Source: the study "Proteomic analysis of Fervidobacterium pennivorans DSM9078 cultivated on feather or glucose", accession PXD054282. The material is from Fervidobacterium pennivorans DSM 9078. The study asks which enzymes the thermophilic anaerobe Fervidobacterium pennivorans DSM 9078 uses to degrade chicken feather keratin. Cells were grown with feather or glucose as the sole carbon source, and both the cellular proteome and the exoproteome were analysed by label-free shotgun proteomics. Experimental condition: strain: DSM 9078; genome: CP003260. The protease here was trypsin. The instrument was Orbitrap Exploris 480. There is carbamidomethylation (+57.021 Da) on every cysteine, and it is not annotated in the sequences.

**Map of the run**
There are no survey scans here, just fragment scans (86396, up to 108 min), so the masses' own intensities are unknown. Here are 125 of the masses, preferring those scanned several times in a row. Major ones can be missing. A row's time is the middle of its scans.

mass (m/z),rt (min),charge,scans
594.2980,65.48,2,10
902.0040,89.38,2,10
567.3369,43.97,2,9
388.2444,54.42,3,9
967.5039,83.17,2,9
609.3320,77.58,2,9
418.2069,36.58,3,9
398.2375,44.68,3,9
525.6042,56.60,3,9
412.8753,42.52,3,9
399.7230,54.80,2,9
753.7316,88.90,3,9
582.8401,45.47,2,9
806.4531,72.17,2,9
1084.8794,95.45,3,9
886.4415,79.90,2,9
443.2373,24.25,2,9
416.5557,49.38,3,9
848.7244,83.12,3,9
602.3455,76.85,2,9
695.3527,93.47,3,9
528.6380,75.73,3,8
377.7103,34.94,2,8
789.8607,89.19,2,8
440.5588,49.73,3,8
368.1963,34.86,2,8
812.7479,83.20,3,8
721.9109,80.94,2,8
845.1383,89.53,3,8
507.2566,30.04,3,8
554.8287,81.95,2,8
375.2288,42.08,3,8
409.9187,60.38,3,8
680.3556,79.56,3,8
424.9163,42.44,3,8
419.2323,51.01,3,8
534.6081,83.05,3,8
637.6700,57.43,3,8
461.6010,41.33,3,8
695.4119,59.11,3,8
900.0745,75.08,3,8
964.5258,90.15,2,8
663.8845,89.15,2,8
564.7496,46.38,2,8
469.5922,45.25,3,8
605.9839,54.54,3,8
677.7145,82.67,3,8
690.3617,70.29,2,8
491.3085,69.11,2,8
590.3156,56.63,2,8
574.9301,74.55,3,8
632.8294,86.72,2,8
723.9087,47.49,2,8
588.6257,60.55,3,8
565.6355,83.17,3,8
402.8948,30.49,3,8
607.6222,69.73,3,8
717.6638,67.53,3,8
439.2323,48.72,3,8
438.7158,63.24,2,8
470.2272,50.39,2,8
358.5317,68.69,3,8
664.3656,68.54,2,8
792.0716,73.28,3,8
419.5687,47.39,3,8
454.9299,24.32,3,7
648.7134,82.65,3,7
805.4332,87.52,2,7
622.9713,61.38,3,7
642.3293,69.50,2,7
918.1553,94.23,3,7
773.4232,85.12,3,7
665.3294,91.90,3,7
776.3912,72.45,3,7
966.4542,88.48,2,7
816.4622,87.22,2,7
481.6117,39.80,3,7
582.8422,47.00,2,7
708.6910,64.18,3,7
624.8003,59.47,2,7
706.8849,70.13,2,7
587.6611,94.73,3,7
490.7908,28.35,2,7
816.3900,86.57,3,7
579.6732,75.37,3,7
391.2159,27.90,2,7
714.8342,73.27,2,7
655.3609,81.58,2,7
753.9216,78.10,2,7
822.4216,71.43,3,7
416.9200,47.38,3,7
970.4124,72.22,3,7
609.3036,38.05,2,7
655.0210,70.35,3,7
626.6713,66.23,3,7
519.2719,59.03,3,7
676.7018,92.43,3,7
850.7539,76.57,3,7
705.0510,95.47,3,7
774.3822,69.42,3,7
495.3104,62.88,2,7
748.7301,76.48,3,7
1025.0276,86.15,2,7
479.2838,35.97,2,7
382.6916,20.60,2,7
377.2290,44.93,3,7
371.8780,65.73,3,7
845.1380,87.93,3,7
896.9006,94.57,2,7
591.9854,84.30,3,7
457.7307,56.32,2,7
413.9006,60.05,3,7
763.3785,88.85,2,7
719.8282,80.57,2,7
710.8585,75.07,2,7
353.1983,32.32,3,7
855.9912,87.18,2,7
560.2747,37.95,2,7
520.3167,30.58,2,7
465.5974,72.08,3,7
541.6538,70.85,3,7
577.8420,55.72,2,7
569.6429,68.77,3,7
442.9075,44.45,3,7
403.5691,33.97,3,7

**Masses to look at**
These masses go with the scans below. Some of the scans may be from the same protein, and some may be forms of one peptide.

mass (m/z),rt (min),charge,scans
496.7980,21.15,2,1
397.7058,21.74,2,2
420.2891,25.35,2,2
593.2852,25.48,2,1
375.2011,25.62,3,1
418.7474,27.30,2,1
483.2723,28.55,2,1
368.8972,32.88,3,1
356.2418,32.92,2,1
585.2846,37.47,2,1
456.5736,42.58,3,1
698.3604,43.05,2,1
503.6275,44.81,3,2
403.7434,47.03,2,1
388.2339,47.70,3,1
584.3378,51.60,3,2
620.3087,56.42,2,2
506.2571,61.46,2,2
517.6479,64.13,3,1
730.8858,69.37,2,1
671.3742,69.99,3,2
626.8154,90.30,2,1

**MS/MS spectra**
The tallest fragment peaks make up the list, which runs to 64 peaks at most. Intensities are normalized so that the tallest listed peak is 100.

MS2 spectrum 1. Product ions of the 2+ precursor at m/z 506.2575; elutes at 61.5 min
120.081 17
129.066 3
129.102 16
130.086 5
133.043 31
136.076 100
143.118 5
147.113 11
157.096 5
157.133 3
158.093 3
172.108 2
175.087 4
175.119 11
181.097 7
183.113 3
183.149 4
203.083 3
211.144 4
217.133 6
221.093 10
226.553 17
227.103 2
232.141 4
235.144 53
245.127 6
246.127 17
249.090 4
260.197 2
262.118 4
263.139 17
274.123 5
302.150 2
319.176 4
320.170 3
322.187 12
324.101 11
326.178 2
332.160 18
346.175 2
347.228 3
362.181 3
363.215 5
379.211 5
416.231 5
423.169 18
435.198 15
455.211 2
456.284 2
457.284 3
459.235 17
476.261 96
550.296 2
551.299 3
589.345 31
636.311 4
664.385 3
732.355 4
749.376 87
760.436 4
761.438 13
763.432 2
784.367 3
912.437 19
Peptide: VYCIPFGR
Posterior probability: 0.99
Other contenders: -
Annotation: 175.119 (y1) | 232.141 (y2) | 379.211 (y3) | 476.261 (y4) | 589.345 (y5) | 749.376 (y6) | 912.437 (y7) | 263.139 (b2) | 423.169 (b3) | 158.093 (y1-17) | 362.181 (y3-17) | 459.235 (y4-17) | 732.355 (y6-17) | 245.127 (b2-18) | 235.144 (a2) | 183.149 (internal IP-28) | 211.144 (internal IP) | 246.127 (internal CI-28) | 274.123 (internal CI) | 302.150 (internal PFG) | 324.101 (internal YC) | 120.081 (immonium F) | 133.043 (immonium C(cam)) | 136.076 (immonium Y)

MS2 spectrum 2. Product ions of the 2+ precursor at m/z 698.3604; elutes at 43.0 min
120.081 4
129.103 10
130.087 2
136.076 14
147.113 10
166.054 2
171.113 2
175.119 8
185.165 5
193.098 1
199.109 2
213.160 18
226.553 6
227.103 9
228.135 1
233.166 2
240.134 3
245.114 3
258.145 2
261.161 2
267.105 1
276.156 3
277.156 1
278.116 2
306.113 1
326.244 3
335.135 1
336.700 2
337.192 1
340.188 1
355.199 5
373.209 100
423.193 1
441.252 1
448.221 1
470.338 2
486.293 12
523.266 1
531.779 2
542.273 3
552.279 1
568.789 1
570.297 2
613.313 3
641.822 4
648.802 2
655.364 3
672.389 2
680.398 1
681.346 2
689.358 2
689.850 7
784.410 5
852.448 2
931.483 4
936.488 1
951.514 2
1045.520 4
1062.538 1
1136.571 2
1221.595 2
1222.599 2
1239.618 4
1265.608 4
Peptide: IGYNFEINNRR
Posterior probability: 0.99
Other contenders: -
Annotation: 175.119 (y1) | 672.389 (y5) | 336.700 (y5^2+) | 1062.538 (y8) | 531.779 (y8^2+) | 613.313 (y9^2+) | 641.822 (y10^2+) | 171.113 (b2) | 448.221 (b4) | 1221.595 (b10) | 542.273 (y4-17) | 655.364 (y5-17) | 784.410 (y6-17) | 931.483 (y7-17) | 1045.520 (y8-17) | 523.266 (y8-17^2+) | 1265.608 (y10-17) | 689.358 (prec-18^2+) | 689.850 (prec-17^2+) | 335.135 (internal GYN) | 120.081 (immonium F) | 136.076 (immonium Y) | 1222.599 (b10 iso1)

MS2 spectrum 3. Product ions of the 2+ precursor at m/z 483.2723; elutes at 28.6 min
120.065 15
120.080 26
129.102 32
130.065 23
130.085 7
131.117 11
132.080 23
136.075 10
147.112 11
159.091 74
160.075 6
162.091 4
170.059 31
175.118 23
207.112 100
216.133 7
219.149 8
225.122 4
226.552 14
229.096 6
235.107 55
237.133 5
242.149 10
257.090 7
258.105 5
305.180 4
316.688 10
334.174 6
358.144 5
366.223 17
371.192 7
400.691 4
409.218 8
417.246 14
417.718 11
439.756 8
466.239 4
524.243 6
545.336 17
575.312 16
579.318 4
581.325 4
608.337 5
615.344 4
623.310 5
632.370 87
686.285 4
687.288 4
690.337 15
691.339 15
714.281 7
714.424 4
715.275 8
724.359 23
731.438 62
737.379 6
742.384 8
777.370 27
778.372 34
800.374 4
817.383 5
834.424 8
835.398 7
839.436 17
Peptide: SFVSKLER
Posterior probability: 0.99
Other contenders: -
Annotation: 175.118 (y1) | 417.246 (y3) | 545.336 (y4) | 632.370 (y5) | 316.688 (y5^2+) | 731.438 (y6) | 366.223 (y6^2+) | 439.756 (y7^2+) | 235.107 (b2) | 334.174 (b3) | 615.344 (y5-17) | 207.112 (a2) | 216.133 (internal SK) | 120.080 (immonium F)
Another precursor seems to contribute: LQTVDAYR (2+, m/z 483.25): 242.149 (b2) | 409.218 (y3) | 524.243 (y4) | 623.310 (y5) | 724.359 (y6)

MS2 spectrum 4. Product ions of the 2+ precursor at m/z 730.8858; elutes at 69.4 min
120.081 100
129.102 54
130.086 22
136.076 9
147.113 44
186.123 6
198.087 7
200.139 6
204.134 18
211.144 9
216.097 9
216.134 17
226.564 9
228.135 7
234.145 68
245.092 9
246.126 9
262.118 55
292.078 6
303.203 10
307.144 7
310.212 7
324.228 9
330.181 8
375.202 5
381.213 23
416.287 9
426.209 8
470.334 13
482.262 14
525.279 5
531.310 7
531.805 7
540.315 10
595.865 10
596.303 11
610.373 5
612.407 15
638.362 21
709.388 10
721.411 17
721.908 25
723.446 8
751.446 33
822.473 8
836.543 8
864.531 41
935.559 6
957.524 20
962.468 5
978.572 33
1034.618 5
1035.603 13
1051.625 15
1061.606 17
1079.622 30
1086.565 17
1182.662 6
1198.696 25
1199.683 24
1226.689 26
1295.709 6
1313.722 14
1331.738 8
Peptide: FNIESEEPVLVGK
Posterior probability: 0.99
Other contenders: -
Annotation: 147.113 (y1) | 204.134 (y2) | 303.203 (y3) | 416.287 (y4) | 612.407 (y6) | 957.524 (y9) | 1086.565 (y10) | 262.118 (b2) | 375.202 (b3) | 129.102 (y1-18) | 130.086 (y1-17) | 186.123 (y2-18) | 723.446 (y7-18) | 245.092 (b2-17) | 310.212 (internal PVL) | 120.081 (immonium F)

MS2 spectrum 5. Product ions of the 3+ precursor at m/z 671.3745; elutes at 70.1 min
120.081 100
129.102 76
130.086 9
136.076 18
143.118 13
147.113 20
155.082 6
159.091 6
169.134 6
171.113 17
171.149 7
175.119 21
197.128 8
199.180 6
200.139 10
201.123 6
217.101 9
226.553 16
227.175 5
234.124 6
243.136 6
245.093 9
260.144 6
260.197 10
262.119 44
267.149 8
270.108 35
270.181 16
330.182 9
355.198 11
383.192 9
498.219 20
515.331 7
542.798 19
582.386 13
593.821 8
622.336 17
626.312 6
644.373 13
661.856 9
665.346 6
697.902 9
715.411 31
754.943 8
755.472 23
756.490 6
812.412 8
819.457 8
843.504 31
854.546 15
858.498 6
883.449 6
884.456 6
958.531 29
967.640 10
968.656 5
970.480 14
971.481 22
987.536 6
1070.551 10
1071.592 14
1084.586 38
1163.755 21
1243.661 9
Against scan 4, this peptide measures about 551.34 Da heavier. The peaks in common include scan 4's b2 and y1. Moved by the same mass: scan 4's y2 to 755.472 (y7 here), y3 to 854.546 (y8 here), y4 to 967.640 (y9 here), y6 to 1163.755 (y11 here).
Peptide: FNIESEEPVLVGKNPVIK
Posterior probability: 0.99
Other contenders: -
Annotation: 147.113 (y1) | 260.197 (y2) | 755.472 (y7) | 854.546 (y8) | 967.640 (y9) | 1163.755 (y11) | 582.386 (y11^2+) | 754.943 (y14^2+) | 819.457 (y15^2+) | 262.119 (b2) | 129.102 (y1-18) | 130.086 (y1-17) | 245.093 (b2-17) | 234.124 (a2) | 270.181 (internal LVG) | 120.081 (immonium F)

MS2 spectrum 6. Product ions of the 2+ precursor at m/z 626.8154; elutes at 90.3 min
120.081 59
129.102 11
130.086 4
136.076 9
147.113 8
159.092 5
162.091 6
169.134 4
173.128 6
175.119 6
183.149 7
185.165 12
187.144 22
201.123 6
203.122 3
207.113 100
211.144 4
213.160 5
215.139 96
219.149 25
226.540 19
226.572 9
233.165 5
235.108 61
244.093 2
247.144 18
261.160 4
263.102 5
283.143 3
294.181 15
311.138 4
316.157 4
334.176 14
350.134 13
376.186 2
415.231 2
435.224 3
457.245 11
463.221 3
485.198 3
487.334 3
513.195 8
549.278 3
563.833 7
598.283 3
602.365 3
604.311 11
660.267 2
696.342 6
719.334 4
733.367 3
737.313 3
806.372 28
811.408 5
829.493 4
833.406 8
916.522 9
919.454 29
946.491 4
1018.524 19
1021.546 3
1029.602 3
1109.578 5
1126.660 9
Peptide: SFVISDFYFK
Posterior probability: 0.99
Other contenders: -
Annotation: 147.113 (y1) | 294.181 (y2) | 457.245 (y3) | 604.311 (y4) | 719.334 (y5) | 806.372 (y6) | 919.454 (y7) | 1018.524 (y8) | 235.108 (b2) | 334.176 (b3) | 129.102 (y1-18) | 130.086 (y1-17) | 207.113 (a2) | 173.128 (internal IS-28) | 185.165 (internal VI-28) | 201.123 (internal IS) | 213.160 (internal VI) | 219.149 (internal FV-28) | 247.144 (internal FV) | 263.102 (internal DF) | 283.143 (internal FY-28) | 311.138 (internal FY) | 350.134 (internal SDF) | 463.221 (internal ISDF) | 513.195 (internal SDFY) | 120.081 (immonium F) | 136.076 (immonium Y)
Another precursor seems to contribute: TLSLLNEYLHFGGYPR (3+, m/z 627.33): 175.119 (y1) | 215.139 (b2) | 549.278 (y5) | 696.342 (y6) | 833.406 (y7) | 946.491 (y8)

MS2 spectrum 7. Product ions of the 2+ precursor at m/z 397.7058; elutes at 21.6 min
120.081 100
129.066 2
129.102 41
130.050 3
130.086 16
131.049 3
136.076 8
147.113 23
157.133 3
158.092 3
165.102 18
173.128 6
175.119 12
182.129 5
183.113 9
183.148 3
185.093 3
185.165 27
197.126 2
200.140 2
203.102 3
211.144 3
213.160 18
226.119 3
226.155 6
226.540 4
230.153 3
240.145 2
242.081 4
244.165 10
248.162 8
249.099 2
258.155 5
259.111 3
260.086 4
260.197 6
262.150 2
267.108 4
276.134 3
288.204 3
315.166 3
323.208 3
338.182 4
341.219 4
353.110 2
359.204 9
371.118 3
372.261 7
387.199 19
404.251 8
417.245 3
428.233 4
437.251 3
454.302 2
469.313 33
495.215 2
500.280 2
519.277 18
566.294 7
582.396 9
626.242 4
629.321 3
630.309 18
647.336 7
Peptide: FQDGSLK
Posterior probability: 0.50
Other contenders: FQDGSIK, 0.50
Leucine and isoleucine cannot be told apart here.
Annotation under the best match: 147.113 (y1) | 260.197 (y2) | 404.251 (y4) | 519.277 (y5) | 647.336 (y6) | 276.134 (b2) | 129.102 (y1-18) | 130.086 (y1-17) | 629.321 (y6-18) | 630.309 (y6-17) | 315.166 (y6-18^2+) | 259.111 (b2-17) | 260.086 (internal DGS) | 120.081 (immonium F)

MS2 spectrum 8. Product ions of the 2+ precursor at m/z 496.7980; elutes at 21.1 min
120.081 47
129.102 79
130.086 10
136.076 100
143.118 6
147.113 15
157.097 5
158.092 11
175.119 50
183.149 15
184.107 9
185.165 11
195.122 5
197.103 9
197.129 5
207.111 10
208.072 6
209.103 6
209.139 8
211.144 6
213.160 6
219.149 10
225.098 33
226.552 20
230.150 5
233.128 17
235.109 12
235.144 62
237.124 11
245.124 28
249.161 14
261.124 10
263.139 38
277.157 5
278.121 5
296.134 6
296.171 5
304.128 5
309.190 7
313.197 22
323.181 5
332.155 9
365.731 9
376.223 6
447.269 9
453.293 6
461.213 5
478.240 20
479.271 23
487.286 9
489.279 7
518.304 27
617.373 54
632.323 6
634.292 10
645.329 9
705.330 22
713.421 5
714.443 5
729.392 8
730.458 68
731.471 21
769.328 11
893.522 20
Peptide: VYIVNTKR
Posterior probability: 0.99
Other contenders: -
Annotation: 175.119 (y1) | 518.304 (y4) | 617.373 (y5) | 309.190 (y5^2+) | 730.458 (y6) | 365.731 (y6^2+) | 893.522 (y7) | 447.269 (y7^2+) | 263.139 (b2) | 376.223 (b3) | 158.092 (y1-17) | 235.144 (a2) | 185.165 (internal IV-28) | 213.160 (internal IV) | 230.150 (internal TK) | 249.161 (internal YI-28) | 277.157 (internal YI) | 136.076 (immonium Y)

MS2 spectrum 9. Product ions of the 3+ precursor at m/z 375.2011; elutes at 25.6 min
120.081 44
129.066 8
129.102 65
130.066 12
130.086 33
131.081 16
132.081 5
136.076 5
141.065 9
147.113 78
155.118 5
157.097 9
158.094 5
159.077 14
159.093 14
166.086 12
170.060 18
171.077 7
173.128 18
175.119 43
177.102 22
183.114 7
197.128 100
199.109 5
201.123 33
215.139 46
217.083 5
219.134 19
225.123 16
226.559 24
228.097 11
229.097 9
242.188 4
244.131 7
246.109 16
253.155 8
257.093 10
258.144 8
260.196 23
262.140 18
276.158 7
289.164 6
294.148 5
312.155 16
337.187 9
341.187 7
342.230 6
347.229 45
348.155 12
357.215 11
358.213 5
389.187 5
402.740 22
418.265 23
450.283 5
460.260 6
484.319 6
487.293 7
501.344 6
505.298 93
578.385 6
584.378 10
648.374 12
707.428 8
Peptide: GFDPEKFRK
Posterior probability: 0.90
Other contenders: -
Annotation: 147.113 (y1) | 450.283 (y3) | 578.385 (y4) | 707.428 (y5) | 402.740 (y6^2+) | 460.260 (y7^2+) | 129.102 (y1-18) | 130.086 (y1-17) | 177.102 (a2) | 120.081 (immonium F)

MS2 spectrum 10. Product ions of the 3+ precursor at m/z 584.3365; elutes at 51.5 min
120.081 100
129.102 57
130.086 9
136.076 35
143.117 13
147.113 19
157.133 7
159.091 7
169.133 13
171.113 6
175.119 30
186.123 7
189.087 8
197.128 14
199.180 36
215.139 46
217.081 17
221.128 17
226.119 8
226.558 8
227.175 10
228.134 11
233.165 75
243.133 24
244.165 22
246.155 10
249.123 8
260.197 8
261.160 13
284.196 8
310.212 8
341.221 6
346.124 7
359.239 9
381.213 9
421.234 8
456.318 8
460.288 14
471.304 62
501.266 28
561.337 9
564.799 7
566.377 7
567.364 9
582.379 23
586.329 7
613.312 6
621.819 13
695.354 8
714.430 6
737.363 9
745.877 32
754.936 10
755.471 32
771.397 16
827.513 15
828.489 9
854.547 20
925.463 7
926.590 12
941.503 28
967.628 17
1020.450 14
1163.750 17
Compared with scan 5, this peptide measures about 261.11 Da lighter. Shared peaks include that scan's y1, y2, y7, y8, y9, y11, y11^2+ and y14^2+.
Peptide: IESEEPVLVGKNPVIK
Posterior probability: 0.99
Other contenders: -
Annotation: 147.113 (y1) | 260.197 (y2) | 456.318 (y4) | 755.471 (y7) | 854.547 (y8) | 967.628 (y9) | 1163.750 (y11) | 582.379 (y11^2+) | 754.936 (y14^2+) | 243.133 (b2) | 129.102 (y1-18) | 130.086 (y1-17) | 341.221 (y6-17^2+) | 215.139 (a2) | 310.212 (internal PVL) | 346.124 (internal ESE)

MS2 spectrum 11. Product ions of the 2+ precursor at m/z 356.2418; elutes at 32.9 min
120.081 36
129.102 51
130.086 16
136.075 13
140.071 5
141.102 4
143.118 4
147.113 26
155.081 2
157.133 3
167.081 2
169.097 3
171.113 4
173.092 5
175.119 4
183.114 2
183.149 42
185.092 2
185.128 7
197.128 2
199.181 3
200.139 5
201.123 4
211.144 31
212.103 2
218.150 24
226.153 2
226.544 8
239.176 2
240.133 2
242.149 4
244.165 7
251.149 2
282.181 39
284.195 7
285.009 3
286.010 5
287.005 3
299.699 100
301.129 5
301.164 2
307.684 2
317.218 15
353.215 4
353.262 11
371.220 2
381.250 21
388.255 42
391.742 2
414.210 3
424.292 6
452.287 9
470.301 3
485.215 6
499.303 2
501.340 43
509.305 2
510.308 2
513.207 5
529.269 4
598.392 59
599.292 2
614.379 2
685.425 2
Peptide: IPLAVAK
Posterior probability: 0.99
Other contenders: -
Annotation: 147.113 (y1) | 218.150 (y2) | 317.218 (y3) | 388.255 (y4) | 501.340 (y5) | 598.392 (y6) | 299.699 (y6^2+) | 211.144 (b2) | 129.102 (y1-18) | 130.086 (y1-17) | 200.139 (y2-18) | 201.123 (y2-17) | 183.149 (a2) | 143.118 (internal AV-28) | 157.133 (internal LA-28) | 171.113 (internal AV) | 185.128 (internal LA) | 242.149 (internal AVA) | 282.181 (internal PLA) | 284.195 (internal LAV) | 381.250 (internal PLAV) | 452.287 (internal PLAVA)

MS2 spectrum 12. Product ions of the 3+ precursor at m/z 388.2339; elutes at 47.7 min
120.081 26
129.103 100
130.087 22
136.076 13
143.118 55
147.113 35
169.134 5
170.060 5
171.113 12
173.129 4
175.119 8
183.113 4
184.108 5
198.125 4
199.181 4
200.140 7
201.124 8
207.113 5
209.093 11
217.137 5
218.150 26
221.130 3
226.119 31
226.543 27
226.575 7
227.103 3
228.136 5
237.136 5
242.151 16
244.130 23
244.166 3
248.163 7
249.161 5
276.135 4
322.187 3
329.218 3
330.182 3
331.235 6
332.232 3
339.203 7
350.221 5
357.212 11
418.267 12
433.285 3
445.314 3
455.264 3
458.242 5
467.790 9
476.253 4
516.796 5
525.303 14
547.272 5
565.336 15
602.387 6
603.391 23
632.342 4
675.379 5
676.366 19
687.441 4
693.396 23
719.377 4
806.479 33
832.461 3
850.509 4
Peptide: IDKIQFSIAK
Posterior probability: 0.99
Other contenders: -
Annotation: 147.113 (y1) | 218.150 (y2) | 331.235 (y3) | 418.267 (y4) | 565.336 (y5) | 693.396 (y6) | 806.479 (y7) | 467.790 (y8^2+) | 525.303 (y9^2+) | 357.212 (b3) | 832.461 (b7) | 129.103 (y1-18) | 130.087 (y1-17) | 200.140 (y2-18) | 675.379 (y6-18) | 676.366 (y6-17) | 516.796 (y9-17^2+) | 339.203 (b3-18) | 201.124 (a2) | 329.218 (a3) | 476.253 (internal IQFS) | 120.081 (immonium F)
Another precursor seems to contribute: IMAYIEIGKK (3+, m/z 389.23): 332.232 (y3) | 445.314 (y4) | 687.441 (y6) | 850.509 (y7)

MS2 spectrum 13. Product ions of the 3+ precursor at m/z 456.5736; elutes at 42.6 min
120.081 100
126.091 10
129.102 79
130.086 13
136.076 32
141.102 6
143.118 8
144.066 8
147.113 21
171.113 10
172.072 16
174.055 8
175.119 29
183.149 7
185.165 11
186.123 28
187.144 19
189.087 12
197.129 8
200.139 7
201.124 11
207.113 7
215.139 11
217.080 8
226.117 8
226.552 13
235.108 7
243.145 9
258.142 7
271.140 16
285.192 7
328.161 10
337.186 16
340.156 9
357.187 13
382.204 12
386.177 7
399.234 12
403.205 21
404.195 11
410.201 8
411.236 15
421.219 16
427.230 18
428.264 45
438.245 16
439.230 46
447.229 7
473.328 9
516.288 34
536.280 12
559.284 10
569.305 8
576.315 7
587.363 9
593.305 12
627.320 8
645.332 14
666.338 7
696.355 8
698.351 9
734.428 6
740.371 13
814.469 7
Peptide: KIGYNFEINNR
Posterior probability: 0.99
Other contenders: -
Annotation: 175.119 (y1) | 403.205 (y3) | 516.288 (y4) | 645.332 (y5) | 576.315 (b5) | 386.177 (y3-17) | 627.320 (y5-18) | 141.102 (b3-18^2+) | 559.284 (b5-17) | 120.081 (immonium F) | 136.076 (immonium Y)

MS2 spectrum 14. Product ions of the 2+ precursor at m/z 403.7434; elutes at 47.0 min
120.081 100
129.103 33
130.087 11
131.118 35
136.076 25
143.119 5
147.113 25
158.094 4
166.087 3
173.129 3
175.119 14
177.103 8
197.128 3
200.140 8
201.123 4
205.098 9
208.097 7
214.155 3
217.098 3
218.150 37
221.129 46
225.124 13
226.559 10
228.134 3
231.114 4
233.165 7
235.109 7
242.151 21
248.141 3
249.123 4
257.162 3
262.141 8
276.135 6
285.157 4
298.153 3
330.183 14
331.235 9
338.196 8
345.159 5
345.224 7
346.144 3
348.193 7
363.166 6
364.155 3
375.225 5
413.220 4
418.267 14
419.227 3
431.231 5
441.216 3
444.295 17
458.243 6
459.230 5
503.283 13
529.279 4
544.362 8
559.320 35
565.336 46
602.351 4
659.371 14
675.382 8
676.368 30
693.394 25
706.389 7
Against scan 12, the neutral mass is about 356.21 Da lighter. Shared peaks include that scan's y1, y2, y3, y4, y5 and y6.
Peptide: IQFSIAK
Posterior probability: 0.99
Other contenders: -
Annotation: 147.113 (y1) | 218.150 (y2) | 331.235 (y3) | 418.267 (y4) | 565.336 (y5) | 693.394 (y6) | 242.151 (b2) | 129.103 (y1-18) | 130.087 (y1-17) | 200.140 (y2-18) | 201.123 (y2-17) | 675.382 (y6-18) | 676.368 (y6-17) | 338.196 (y6-18^2+) | 225.124 (b2-17) | 458.243 (b4-18) | 214.155 (a2) | 217.098 (internal FS-18) | 235.109 (internal FS) | 248.141 (internal QF-28) | 276.135 (internal QF) | 330.183 (internal FSI-18) | 345.159 (internal QFS-18) | 348.193 (internal FSI) | 363.166 (internal QFS) | 419.227 (internal FSIA) | 120.081 (immonium F)

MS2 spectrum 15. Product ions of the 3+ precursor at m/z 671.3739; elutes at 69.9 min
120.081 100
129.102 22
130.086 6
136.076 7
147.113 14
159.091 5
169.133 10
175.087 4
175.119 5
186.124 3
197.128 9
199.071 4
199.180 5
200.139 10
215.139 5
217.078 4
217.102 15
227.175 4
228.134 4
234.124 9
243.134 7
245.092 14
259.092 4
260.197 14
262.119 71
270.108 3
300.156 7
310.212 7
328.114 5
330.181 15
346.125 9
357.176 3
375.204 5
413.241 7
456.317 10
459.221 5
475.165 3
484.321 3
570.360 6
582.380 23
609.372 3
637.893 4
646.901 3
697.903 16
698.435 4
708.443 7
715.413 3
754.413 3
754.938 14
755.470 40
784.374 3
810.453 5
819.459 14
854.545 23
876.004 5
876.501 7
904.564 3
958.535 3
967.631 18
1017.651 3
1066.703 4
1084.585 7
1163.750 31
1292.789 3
Same precursor as scan 5 and at about the same time. The peaks in common include scan 5's y2, y7, y8, y9, y11, y11^2+, y14^2+ and y15^2+.
Peptide: FNIESEEPVLVGKNPVIK
Posterior probability: 0.99
Other contenders: -
Annotation: 147.113 (y1) | 260.197 (y2) | 456.317 (y4) | 570.360 (y5) | 755.470 (y7) | 854.545 (y8) | 967.631 (y9) | 484.321 (y9^2+) | 1066.703 (y10) | 1163.750 (y11) | 582.380 (y11^2+) | 1292.789 (y12) | 646.901 (y12^2+) | 754.938 (y14^2+) | 819.459 (y15^2+) | 876.004 (y16^2+) | 262.119 (b2) | 375.204 (b3) | 129.102 (y1-18) | 130.086 (y1-17) | 637.893 (y12-18^2+) | 810.453 (y15-18^2+) | 245.092 (b2-17) | 234.124 (a2) | 169.133 (internal PV-28) | 186.124 (internal GK) | 197.128 (internal PV) | 200.139 (internal NI-28) | 215.139 (internal IE-28) | 228.134 (internal NI) | 243.134 (internal IE) | 259.092 (internal EE) | 310.212 (internal PVL) | 328.114 (internal ESE-18) | 346.125 (internal ESE) | 357.176 (internal NIE) | 475.165 (internal ESEE) | 120.081 (immonium F) | 876.501 (y16^2+ iso1)

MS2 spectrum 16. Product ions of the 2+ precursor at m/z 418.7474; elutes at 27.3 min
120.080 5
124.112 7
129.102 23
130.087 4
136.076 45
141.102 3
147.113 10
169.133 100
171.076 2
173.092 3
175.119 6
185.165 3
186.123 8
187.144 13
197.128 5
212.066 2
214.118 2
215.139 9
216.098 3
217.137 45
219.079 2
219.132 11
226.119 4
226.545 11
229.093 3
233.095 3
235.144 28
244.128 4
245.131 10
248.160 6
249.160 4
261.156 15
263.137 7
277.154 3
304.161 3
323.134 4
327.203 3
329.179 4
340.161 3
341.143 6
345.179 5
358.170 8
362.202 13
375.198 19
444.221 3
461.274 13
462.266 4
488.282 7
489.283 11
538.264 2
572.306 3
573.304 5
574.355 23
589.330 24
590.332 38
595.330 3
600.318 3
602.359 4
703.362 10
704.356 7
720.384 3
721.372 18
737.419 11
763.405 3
Compared with scan 8, the neutral mass is about 156.10 Da lighter. Recurring here: that scan's b2. Moved by the same mass: that scan's y4 to 362.202 (y3 here), y5 to 461.274 (y4 here), y6 to 574.355 (y5 here), y7 to 737.419 (y6 here).
Peptide: VYIVNTK
Posterior probability: 0.99
Other contenders: -
Annotation: 147.113 (y1) | 248.160 (y2) | 362.202 (y3) | 461.274 (y4) | 574.355 (y5) | 737.419 (y6) | 263.137 (b2) | 589.330 (b5) | 129.102 (y1-18) | 130.087 (y1-17) | 345.179 (y3-17) | 720.384 (y6-17) | 245.131 (b2-18) | 572.306 (b5-17) | 235.144 (a2) | 327.203 (internal IVN) | 136.076 (immonium Y)

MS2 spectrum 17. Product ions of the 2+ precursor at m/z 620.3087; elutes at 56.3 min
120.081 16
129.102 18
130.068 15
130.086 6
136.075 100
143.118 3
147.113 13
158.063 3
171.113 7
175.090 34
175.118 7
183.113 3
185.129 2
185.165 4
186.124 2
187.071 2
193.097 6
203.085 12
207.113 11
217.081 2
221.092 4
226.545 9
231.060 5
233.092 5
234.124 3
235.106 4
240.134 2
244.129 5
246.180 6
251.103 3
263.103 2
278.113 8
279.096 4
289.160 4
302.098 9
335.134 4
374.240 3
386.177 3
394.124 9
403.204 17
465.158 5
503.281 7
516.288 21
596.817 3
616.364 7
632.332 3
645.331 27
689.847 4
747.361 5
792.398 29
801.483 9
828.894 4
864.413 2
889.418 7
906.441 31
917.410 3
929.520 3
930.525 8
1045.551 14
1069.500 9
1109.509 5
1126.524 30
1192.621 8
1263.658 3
Against scan 13, this peptide measures about 128.10 Da lighter. Shared peaks include scan 13's y1, y3, y4 and y5.
Peptide: IGYNFEINNR
Posterior probability: 0.99
Other contenders: -
Annotation: 175.118 (y1) | 289.160 (y2) | 403.204 (y3) | 516.288 (y4) | 645.331 (y5) | 792.398 (y6) | 906.441 (y7) | 1069.500 (y8) | 1126.524 (y9) | 171.113 (b2) | 386.177 (y3-17) | 889.418 (y7-17) | 1109.509 (y9-17) | 143.118 (a2) | 193.097 (internal GY-28) | 221.092 (internal GY) | 278.113 (internal YN) | 335.134 (internal GYN) | 120.081 (immonium F) | 136.075 (immonium Y)

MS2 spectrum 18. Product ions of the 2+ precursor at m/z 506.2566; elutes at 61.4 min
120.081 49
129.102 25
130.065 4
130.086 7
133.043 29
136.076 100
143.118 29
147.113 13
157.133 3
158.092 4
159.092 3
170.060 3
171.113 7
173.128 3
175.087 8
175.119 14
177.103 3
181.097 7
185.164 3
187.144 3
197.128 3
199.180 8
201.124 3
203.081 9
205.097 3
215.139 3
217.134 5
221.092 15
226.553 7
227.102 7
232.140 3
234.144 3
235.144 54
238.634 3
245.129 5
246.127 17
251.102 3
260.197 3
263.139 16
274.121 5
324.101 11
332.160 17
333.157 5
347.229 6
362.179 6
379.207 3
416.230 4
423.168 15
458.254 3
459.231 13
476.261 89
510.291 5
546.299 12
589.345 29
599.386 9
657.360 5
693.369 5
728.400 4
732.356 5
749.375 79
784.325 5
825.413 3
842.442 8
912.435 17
Same precursor as scan 1 and at about the same time. Recurring here: scan 1's b3, y1, y2, y3, y4, y5, y6 and y7.
Peptide: VYCIPFGR
Posterior probability: 0.99
Other contenders: -
Annotation: 175.119 (y1) | 232.140 (y2) | 379.207 (y3) | 476.261 (y4) | 238.634 (y4^2+) | 589.345 (y5) | 749.375 (y6) | 912.435 (y7) | 263.139 (b2) | 423.168 (b3) | 158.092 (y1-17) | 362.179 (y3-17) | 458.254 (y4-18) | 459.231 (y4-17) | 732.356 (y6-17) | 245.129 (b2-18) | 235.144 (a2) | 177.103 (internal FG-28) | 205.097 (internal FG) | 246.127 (internal CI-28) | 274.121 (internal CI) | 324.101 (internal YC) | 120.081 (immonium F) | 133.043 (immonium C(cam)) | 136.076 (immonium Y)
Another precursor seems to contribute: GLNAFYSIK (2+, m/z 506.78): 147.113 (y1) | 171.113 (b2) | 260.197 (y2) | 347.229 (y3) | 510.291 (y4) | 657.360 (y5) | 728.400 (y6) | 842.442 (y7)

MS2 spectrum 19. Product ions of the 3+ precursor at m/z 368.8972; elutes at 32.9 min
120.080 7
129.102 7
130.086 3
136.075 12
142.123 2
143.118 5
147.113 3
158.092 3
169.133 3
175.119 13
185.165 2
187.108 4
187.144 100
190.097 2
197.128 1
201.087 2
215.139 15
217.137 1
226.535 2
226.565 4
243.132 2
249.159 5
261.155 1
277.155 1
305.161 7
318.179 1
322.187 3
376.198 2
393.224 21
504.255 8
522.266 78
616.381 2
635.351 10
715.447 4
Peptide: IYLVNKINK
Posterior probability: 0.90
Other contenders: -
Annotation: 147.113 (y1) | 261.155 (y2) | 616.381 (y5) | 715.447 (y6) | 277.155 (b2) | 129.102 (y1-18) | 130.086 (y1-17) | 249.159 (a2) | 136.075 (immonium Y)

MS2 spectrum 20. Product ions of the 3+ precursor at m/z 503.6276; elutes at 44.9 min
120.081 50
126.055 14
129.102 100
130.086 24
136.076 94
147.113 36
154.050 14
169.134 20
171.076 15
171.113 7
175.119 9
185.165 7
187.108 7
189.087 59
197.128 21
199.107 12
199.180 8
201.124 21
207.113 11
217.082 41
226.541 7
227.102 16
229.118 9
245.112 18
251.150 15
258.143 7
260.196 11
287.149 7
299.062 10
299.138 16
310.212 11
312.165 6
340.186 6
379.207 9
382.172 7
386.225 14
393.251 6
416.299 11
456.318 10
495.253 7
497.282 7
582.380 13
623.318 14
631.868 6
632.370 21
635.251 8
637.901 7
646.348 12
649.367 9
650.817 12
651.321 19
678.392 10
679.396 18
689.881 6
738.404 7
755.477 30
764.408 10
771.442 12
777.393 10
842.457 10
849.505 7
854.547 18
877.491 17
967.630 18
Relative to scan 10, this peptide measures about 242.13 Da lighter. Shared peaks include that scan's y1, y2, y4, y7, y8, y9 and y11^2+.
Peptide: SEEPVLVGKNPVIK
Posterior probability: 0.99
Other contenders: -
Annotation: 147.113 (y1) | 260.196 (y2) | 456.318 (y4) | 755.477 (y7) | 854.547 (y8) | 967.630 (y9) | 582.380 (y11^2+) | 217.082 (b2) | 129.102 (y1-18) | 130.086 (y1-17) | 637.901 (y12-18^2+) | 189.087 (a2) | 310.212 (internal PVL)

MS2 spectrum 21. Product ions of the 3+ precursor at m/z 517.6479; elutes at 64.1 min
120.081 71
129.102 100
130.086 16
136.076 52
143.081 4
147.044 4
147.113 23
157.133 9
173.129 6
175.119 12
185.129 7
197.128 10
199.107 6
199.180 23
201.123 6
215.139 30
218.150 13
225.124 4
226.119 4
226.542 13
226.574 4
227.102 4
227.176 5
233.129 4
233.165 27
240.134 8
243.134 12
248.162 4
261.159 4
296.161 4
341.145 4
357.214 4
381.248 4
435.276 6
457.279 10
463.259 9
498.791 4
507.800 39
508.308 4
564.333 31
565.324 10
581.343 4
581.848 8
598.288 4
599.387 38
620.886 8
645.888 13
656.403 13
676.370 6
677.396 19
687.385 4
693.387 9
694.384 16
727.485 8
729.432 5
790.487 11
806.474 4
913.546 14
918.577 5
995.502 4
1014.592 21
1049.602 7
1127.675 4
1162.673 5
Compared with scan 12, this peptide measures about 388.24 Da heavier. Recurring here: that scan's y1, y2, y5, y6 and y7.
Peptide: FLKIDKIQFSIAK
Posterior probability: 0.99
Other contenders: -
Annotation: 147.113 (y1) | 218.150 (y2) | 565.324 (y5) | 693.387 (y6) | 806.474 (y7) | 1049.602 (y9) | 1162.673 (y10) | 581.848 (y10^2+) | 645.888 (y11^2+) | 261.159 (b2) | 129.102 (y1-18) | 130.086 (y1-17) | 201.123 (y2-17) | 676.370 (y6-17) | 233.165 (a2) | 357.214 (internal KID) | 120.081 (immonium F)

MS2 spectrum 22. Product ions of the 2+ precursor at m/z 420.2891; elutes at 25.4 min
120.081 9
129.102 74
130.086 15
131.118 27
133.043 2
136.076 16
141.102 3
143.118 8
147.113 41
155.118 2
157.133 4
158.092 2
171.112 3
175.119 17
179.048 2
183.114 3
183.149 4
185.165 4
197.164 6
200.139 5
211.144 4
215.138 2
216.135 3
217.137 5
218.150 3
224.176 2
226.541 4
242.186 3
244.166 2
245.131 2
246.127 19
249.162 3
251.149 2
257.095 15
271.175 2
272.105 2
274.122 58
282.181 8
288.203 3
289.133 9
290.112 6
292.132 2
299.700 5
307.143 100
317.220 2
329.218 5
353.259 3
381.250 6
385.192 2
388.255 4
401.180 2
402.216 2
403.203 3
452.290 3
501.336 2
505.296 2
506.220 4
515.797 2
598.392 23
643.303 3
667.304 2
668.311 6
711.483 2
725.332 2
Relative to scan 11, the neutral mass is about 128.09 Da heavier. The peaks in common include that scan's y1, y2, y3, y4, y5, y6 and y6^2+.
Peptide: KIPLAVAK
Posterior probability: 0.99
Other contenders: -
Annotation: 147.113 (y1) | 218.150 (y2) | 317.220 (y3) | 388.255 (y4) | 501.336 (y5) | 598.392 (y6) | 299.700 (y6^2+) | 711.483 (y7) | 242.186 (b2) | 129.102 (y1-18) | 130.086 (y1-17) | 200.139 (y2-18) | 224.176 (b2-18)

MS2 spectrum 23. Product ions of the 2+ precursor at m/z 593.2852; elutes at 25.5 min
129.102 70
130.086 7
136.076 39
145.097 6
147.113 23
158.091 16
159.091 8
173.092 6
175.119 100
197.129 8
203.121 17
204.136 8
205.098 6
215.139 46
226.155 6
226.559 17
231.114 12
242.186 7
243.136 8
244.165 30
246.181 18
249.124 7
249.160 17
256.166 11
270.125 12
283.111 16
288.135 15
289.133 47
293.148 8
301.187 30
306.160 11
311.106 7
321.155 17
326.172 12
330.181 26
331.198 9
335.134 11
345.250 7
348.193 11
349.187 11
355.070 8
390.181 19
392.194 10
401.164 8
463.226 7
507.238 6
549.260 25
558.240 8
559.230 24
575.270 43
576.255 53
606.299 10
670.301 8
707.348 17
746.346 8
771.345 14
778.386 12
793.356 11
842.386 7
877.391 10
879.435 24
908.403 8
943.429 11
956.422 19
Peptide: EITATYNAM[Oxidation]R
Posterior probability: 0.90
Other contenders: -
Annotation: 175.119 (y1) | 507.238 (y4) | 670.301 (y5) | 771.345 (y6) | 842.386 (y7) | 943.429 (y8) | 243.136 (b2) | 158.091 (y1-17) | 606.299 (y5-64) | 707.348 (y6-64) | 778.386 (y7-64) | 879.435 (y8-64) | 326.172 (b3-18) | 215.139 (a2) | 136.076 (immonium Y)

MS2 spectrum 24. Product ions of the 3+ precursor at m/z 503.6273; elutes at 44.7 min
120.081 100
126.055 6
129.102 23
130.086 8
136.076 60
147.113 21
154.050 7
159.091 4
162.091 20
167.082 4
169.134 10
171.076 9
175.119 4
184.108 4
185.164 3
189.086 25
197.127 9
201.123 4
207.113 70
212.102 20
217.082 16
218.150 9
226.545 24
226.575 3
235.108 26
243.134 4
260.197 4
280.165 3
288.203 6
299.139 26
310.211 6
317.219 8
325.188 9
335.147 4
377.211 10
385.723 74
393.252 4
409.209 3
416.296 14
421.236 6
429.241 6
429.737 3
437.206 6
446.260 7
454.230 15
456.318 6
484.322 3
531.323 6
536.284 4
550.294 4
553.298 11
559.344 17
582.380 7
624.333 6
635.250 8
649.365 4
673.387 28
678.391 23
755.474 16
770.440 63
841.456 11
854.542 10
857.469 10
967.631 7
The same precursor as scan 20 and at about the same time. Recurring here: scan 20's b2, y1, y2, y4, y7, y8, y9 and y11^2+.
Peptide: SEEPVLVGKNPVIK
Posterior probability: 0.90
Other contenders: -
Annotation: 147.113 (y1) | 260.197 (y2) | 456.318 (y4) | 755.474 (y7) | 854.542 (y8) | 967.631 (y9) | 484.322 (y9^2+) | 582.380 (y11^2+) | 217.082 (b2) | 129.102 (y1-18) | 130.086 (y1-17) | 189.086 (a2)

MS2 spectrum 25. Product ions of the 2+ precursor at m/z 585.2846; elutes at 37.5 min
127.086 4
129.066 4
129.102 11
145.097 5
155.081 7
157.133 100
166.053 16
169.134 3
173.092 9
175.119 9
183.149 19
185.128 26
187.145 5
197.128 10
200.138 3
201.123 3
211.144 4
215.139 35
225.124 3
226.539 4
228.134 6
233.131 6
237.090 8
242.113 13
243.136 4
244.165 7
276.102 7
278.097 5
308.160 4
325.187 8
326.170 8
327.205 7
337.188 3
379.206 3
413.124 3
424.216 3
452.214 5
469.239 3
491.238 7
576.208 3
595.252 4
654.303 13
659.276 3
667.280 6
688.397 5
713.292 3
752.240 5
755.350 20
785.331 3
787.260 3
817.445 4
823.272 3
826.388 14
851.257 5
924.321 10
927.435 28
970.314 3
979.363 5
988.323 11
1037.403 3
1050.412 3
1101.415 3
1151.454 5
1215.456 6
Against scan 23, the neutral mass is about 16.00 Da lighter. Shared peaks include that scan's b2 and y1. Moved by the same mass: that scan's y4 to 491.238, y5 to 654.303, y6 to 755.350, y7 to 826.388, y8 to 927.435.
Peptide: EITATYNAMR
Posterior probability: 0.99
Other contenders: -
Annotation: 175.119 (y1) | 491.238 (y4) | 654.303 (y5) | 755.350 (y6) | 826.388 (y7) | 927.435 (y8) | 243.136 (b2) | 225.124 (b2-18) | 326.170 (b3-18) | 215.139 (a2)

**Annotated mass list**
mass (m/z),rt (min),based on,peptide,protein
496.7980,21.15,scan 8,VYIVNTKR,Uncharacterized protein (H9UAH3)
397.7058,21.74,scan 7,FQDGSLK (I or L uncertain),Uncharacterized protein (H9UAH3)
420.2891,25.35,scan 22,KIPLAVAK,Uncharacterized protein (H9UAH3)
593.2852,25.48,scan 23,EITATYNAM[Oxidation]R,Uncharacterized protein (H9UAH3)
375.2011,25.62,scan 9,GFDPEKFRK,Uncharacterized protein (H9UAH3)
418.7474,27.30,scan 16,VYIVNTK,Uncharacterized protein (H9UAH3)
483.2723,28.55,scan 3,SFVSKLER,Uncharacterized protein (H9UAH3)
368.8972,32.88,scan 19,IYLVNKINK,Uncharacterized protein (H9UAH3)
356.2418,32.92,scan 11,IPLAVAK,Uncharacterized protein (H9UAH3)
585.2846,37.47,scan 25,EITATYNAMR,Uncharacterized protein (H9UAH3)
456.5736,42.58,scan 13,KIGYNFEINNR,Uncharacterized protein (H9UAH3)
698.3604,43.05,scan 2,IGYNFEINNRR,Uncharacterized protein (H9UAH3)
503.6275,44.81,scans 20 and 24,SEEPVLVGKNPVIK,Uncharacterized protein (H9UAH3)
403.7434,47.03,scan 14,IQFSIAK,Uncharacterized protein (H9UAH3)
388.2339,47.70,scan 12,IDKIQFSIAK,Uncharacterized protein (H9UAH3)
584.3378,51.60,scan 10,IESEEPVLVGKNPVIK,Uncharacterized protein (H9UAH3)
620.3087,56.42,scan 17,IGYNFEINNR,Uncharacterized protein (H9UAH3)
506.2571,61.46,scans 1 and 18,VYCIPFGR,Uncharacterized protein (H9UAH3)
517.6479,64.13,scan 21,FLKIDKIQFSIAK,Uncharacterized protein (H9UAH3)
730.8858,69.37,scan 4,FNIESEEPVLVGK,Uncharacterized protein (H9UAH3)
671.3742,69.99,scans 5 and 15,FNIESEEPVLVGKNPVIK,Uncharacterized protein (H9UAH3)
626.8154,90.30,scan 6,SFVISDFYFK,Uncharacterized protein (H9UAH3)

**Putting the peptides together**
- Scans 1, 2, 3, 4, 5, 6, 7, 8, 9, 10, 11, 12, 13, 14, 15, 16, 17, 18, 19, 20, 21, 22, 23, 24 and 25: 21 peptides of Uncharacterized protein (Ferpe_0376, H9UAH3). These scans cover residues 2-10, 15-24, 84-91, 95-104, 261-267, 288-314, 317-356 and 381-388 of its 388 residues.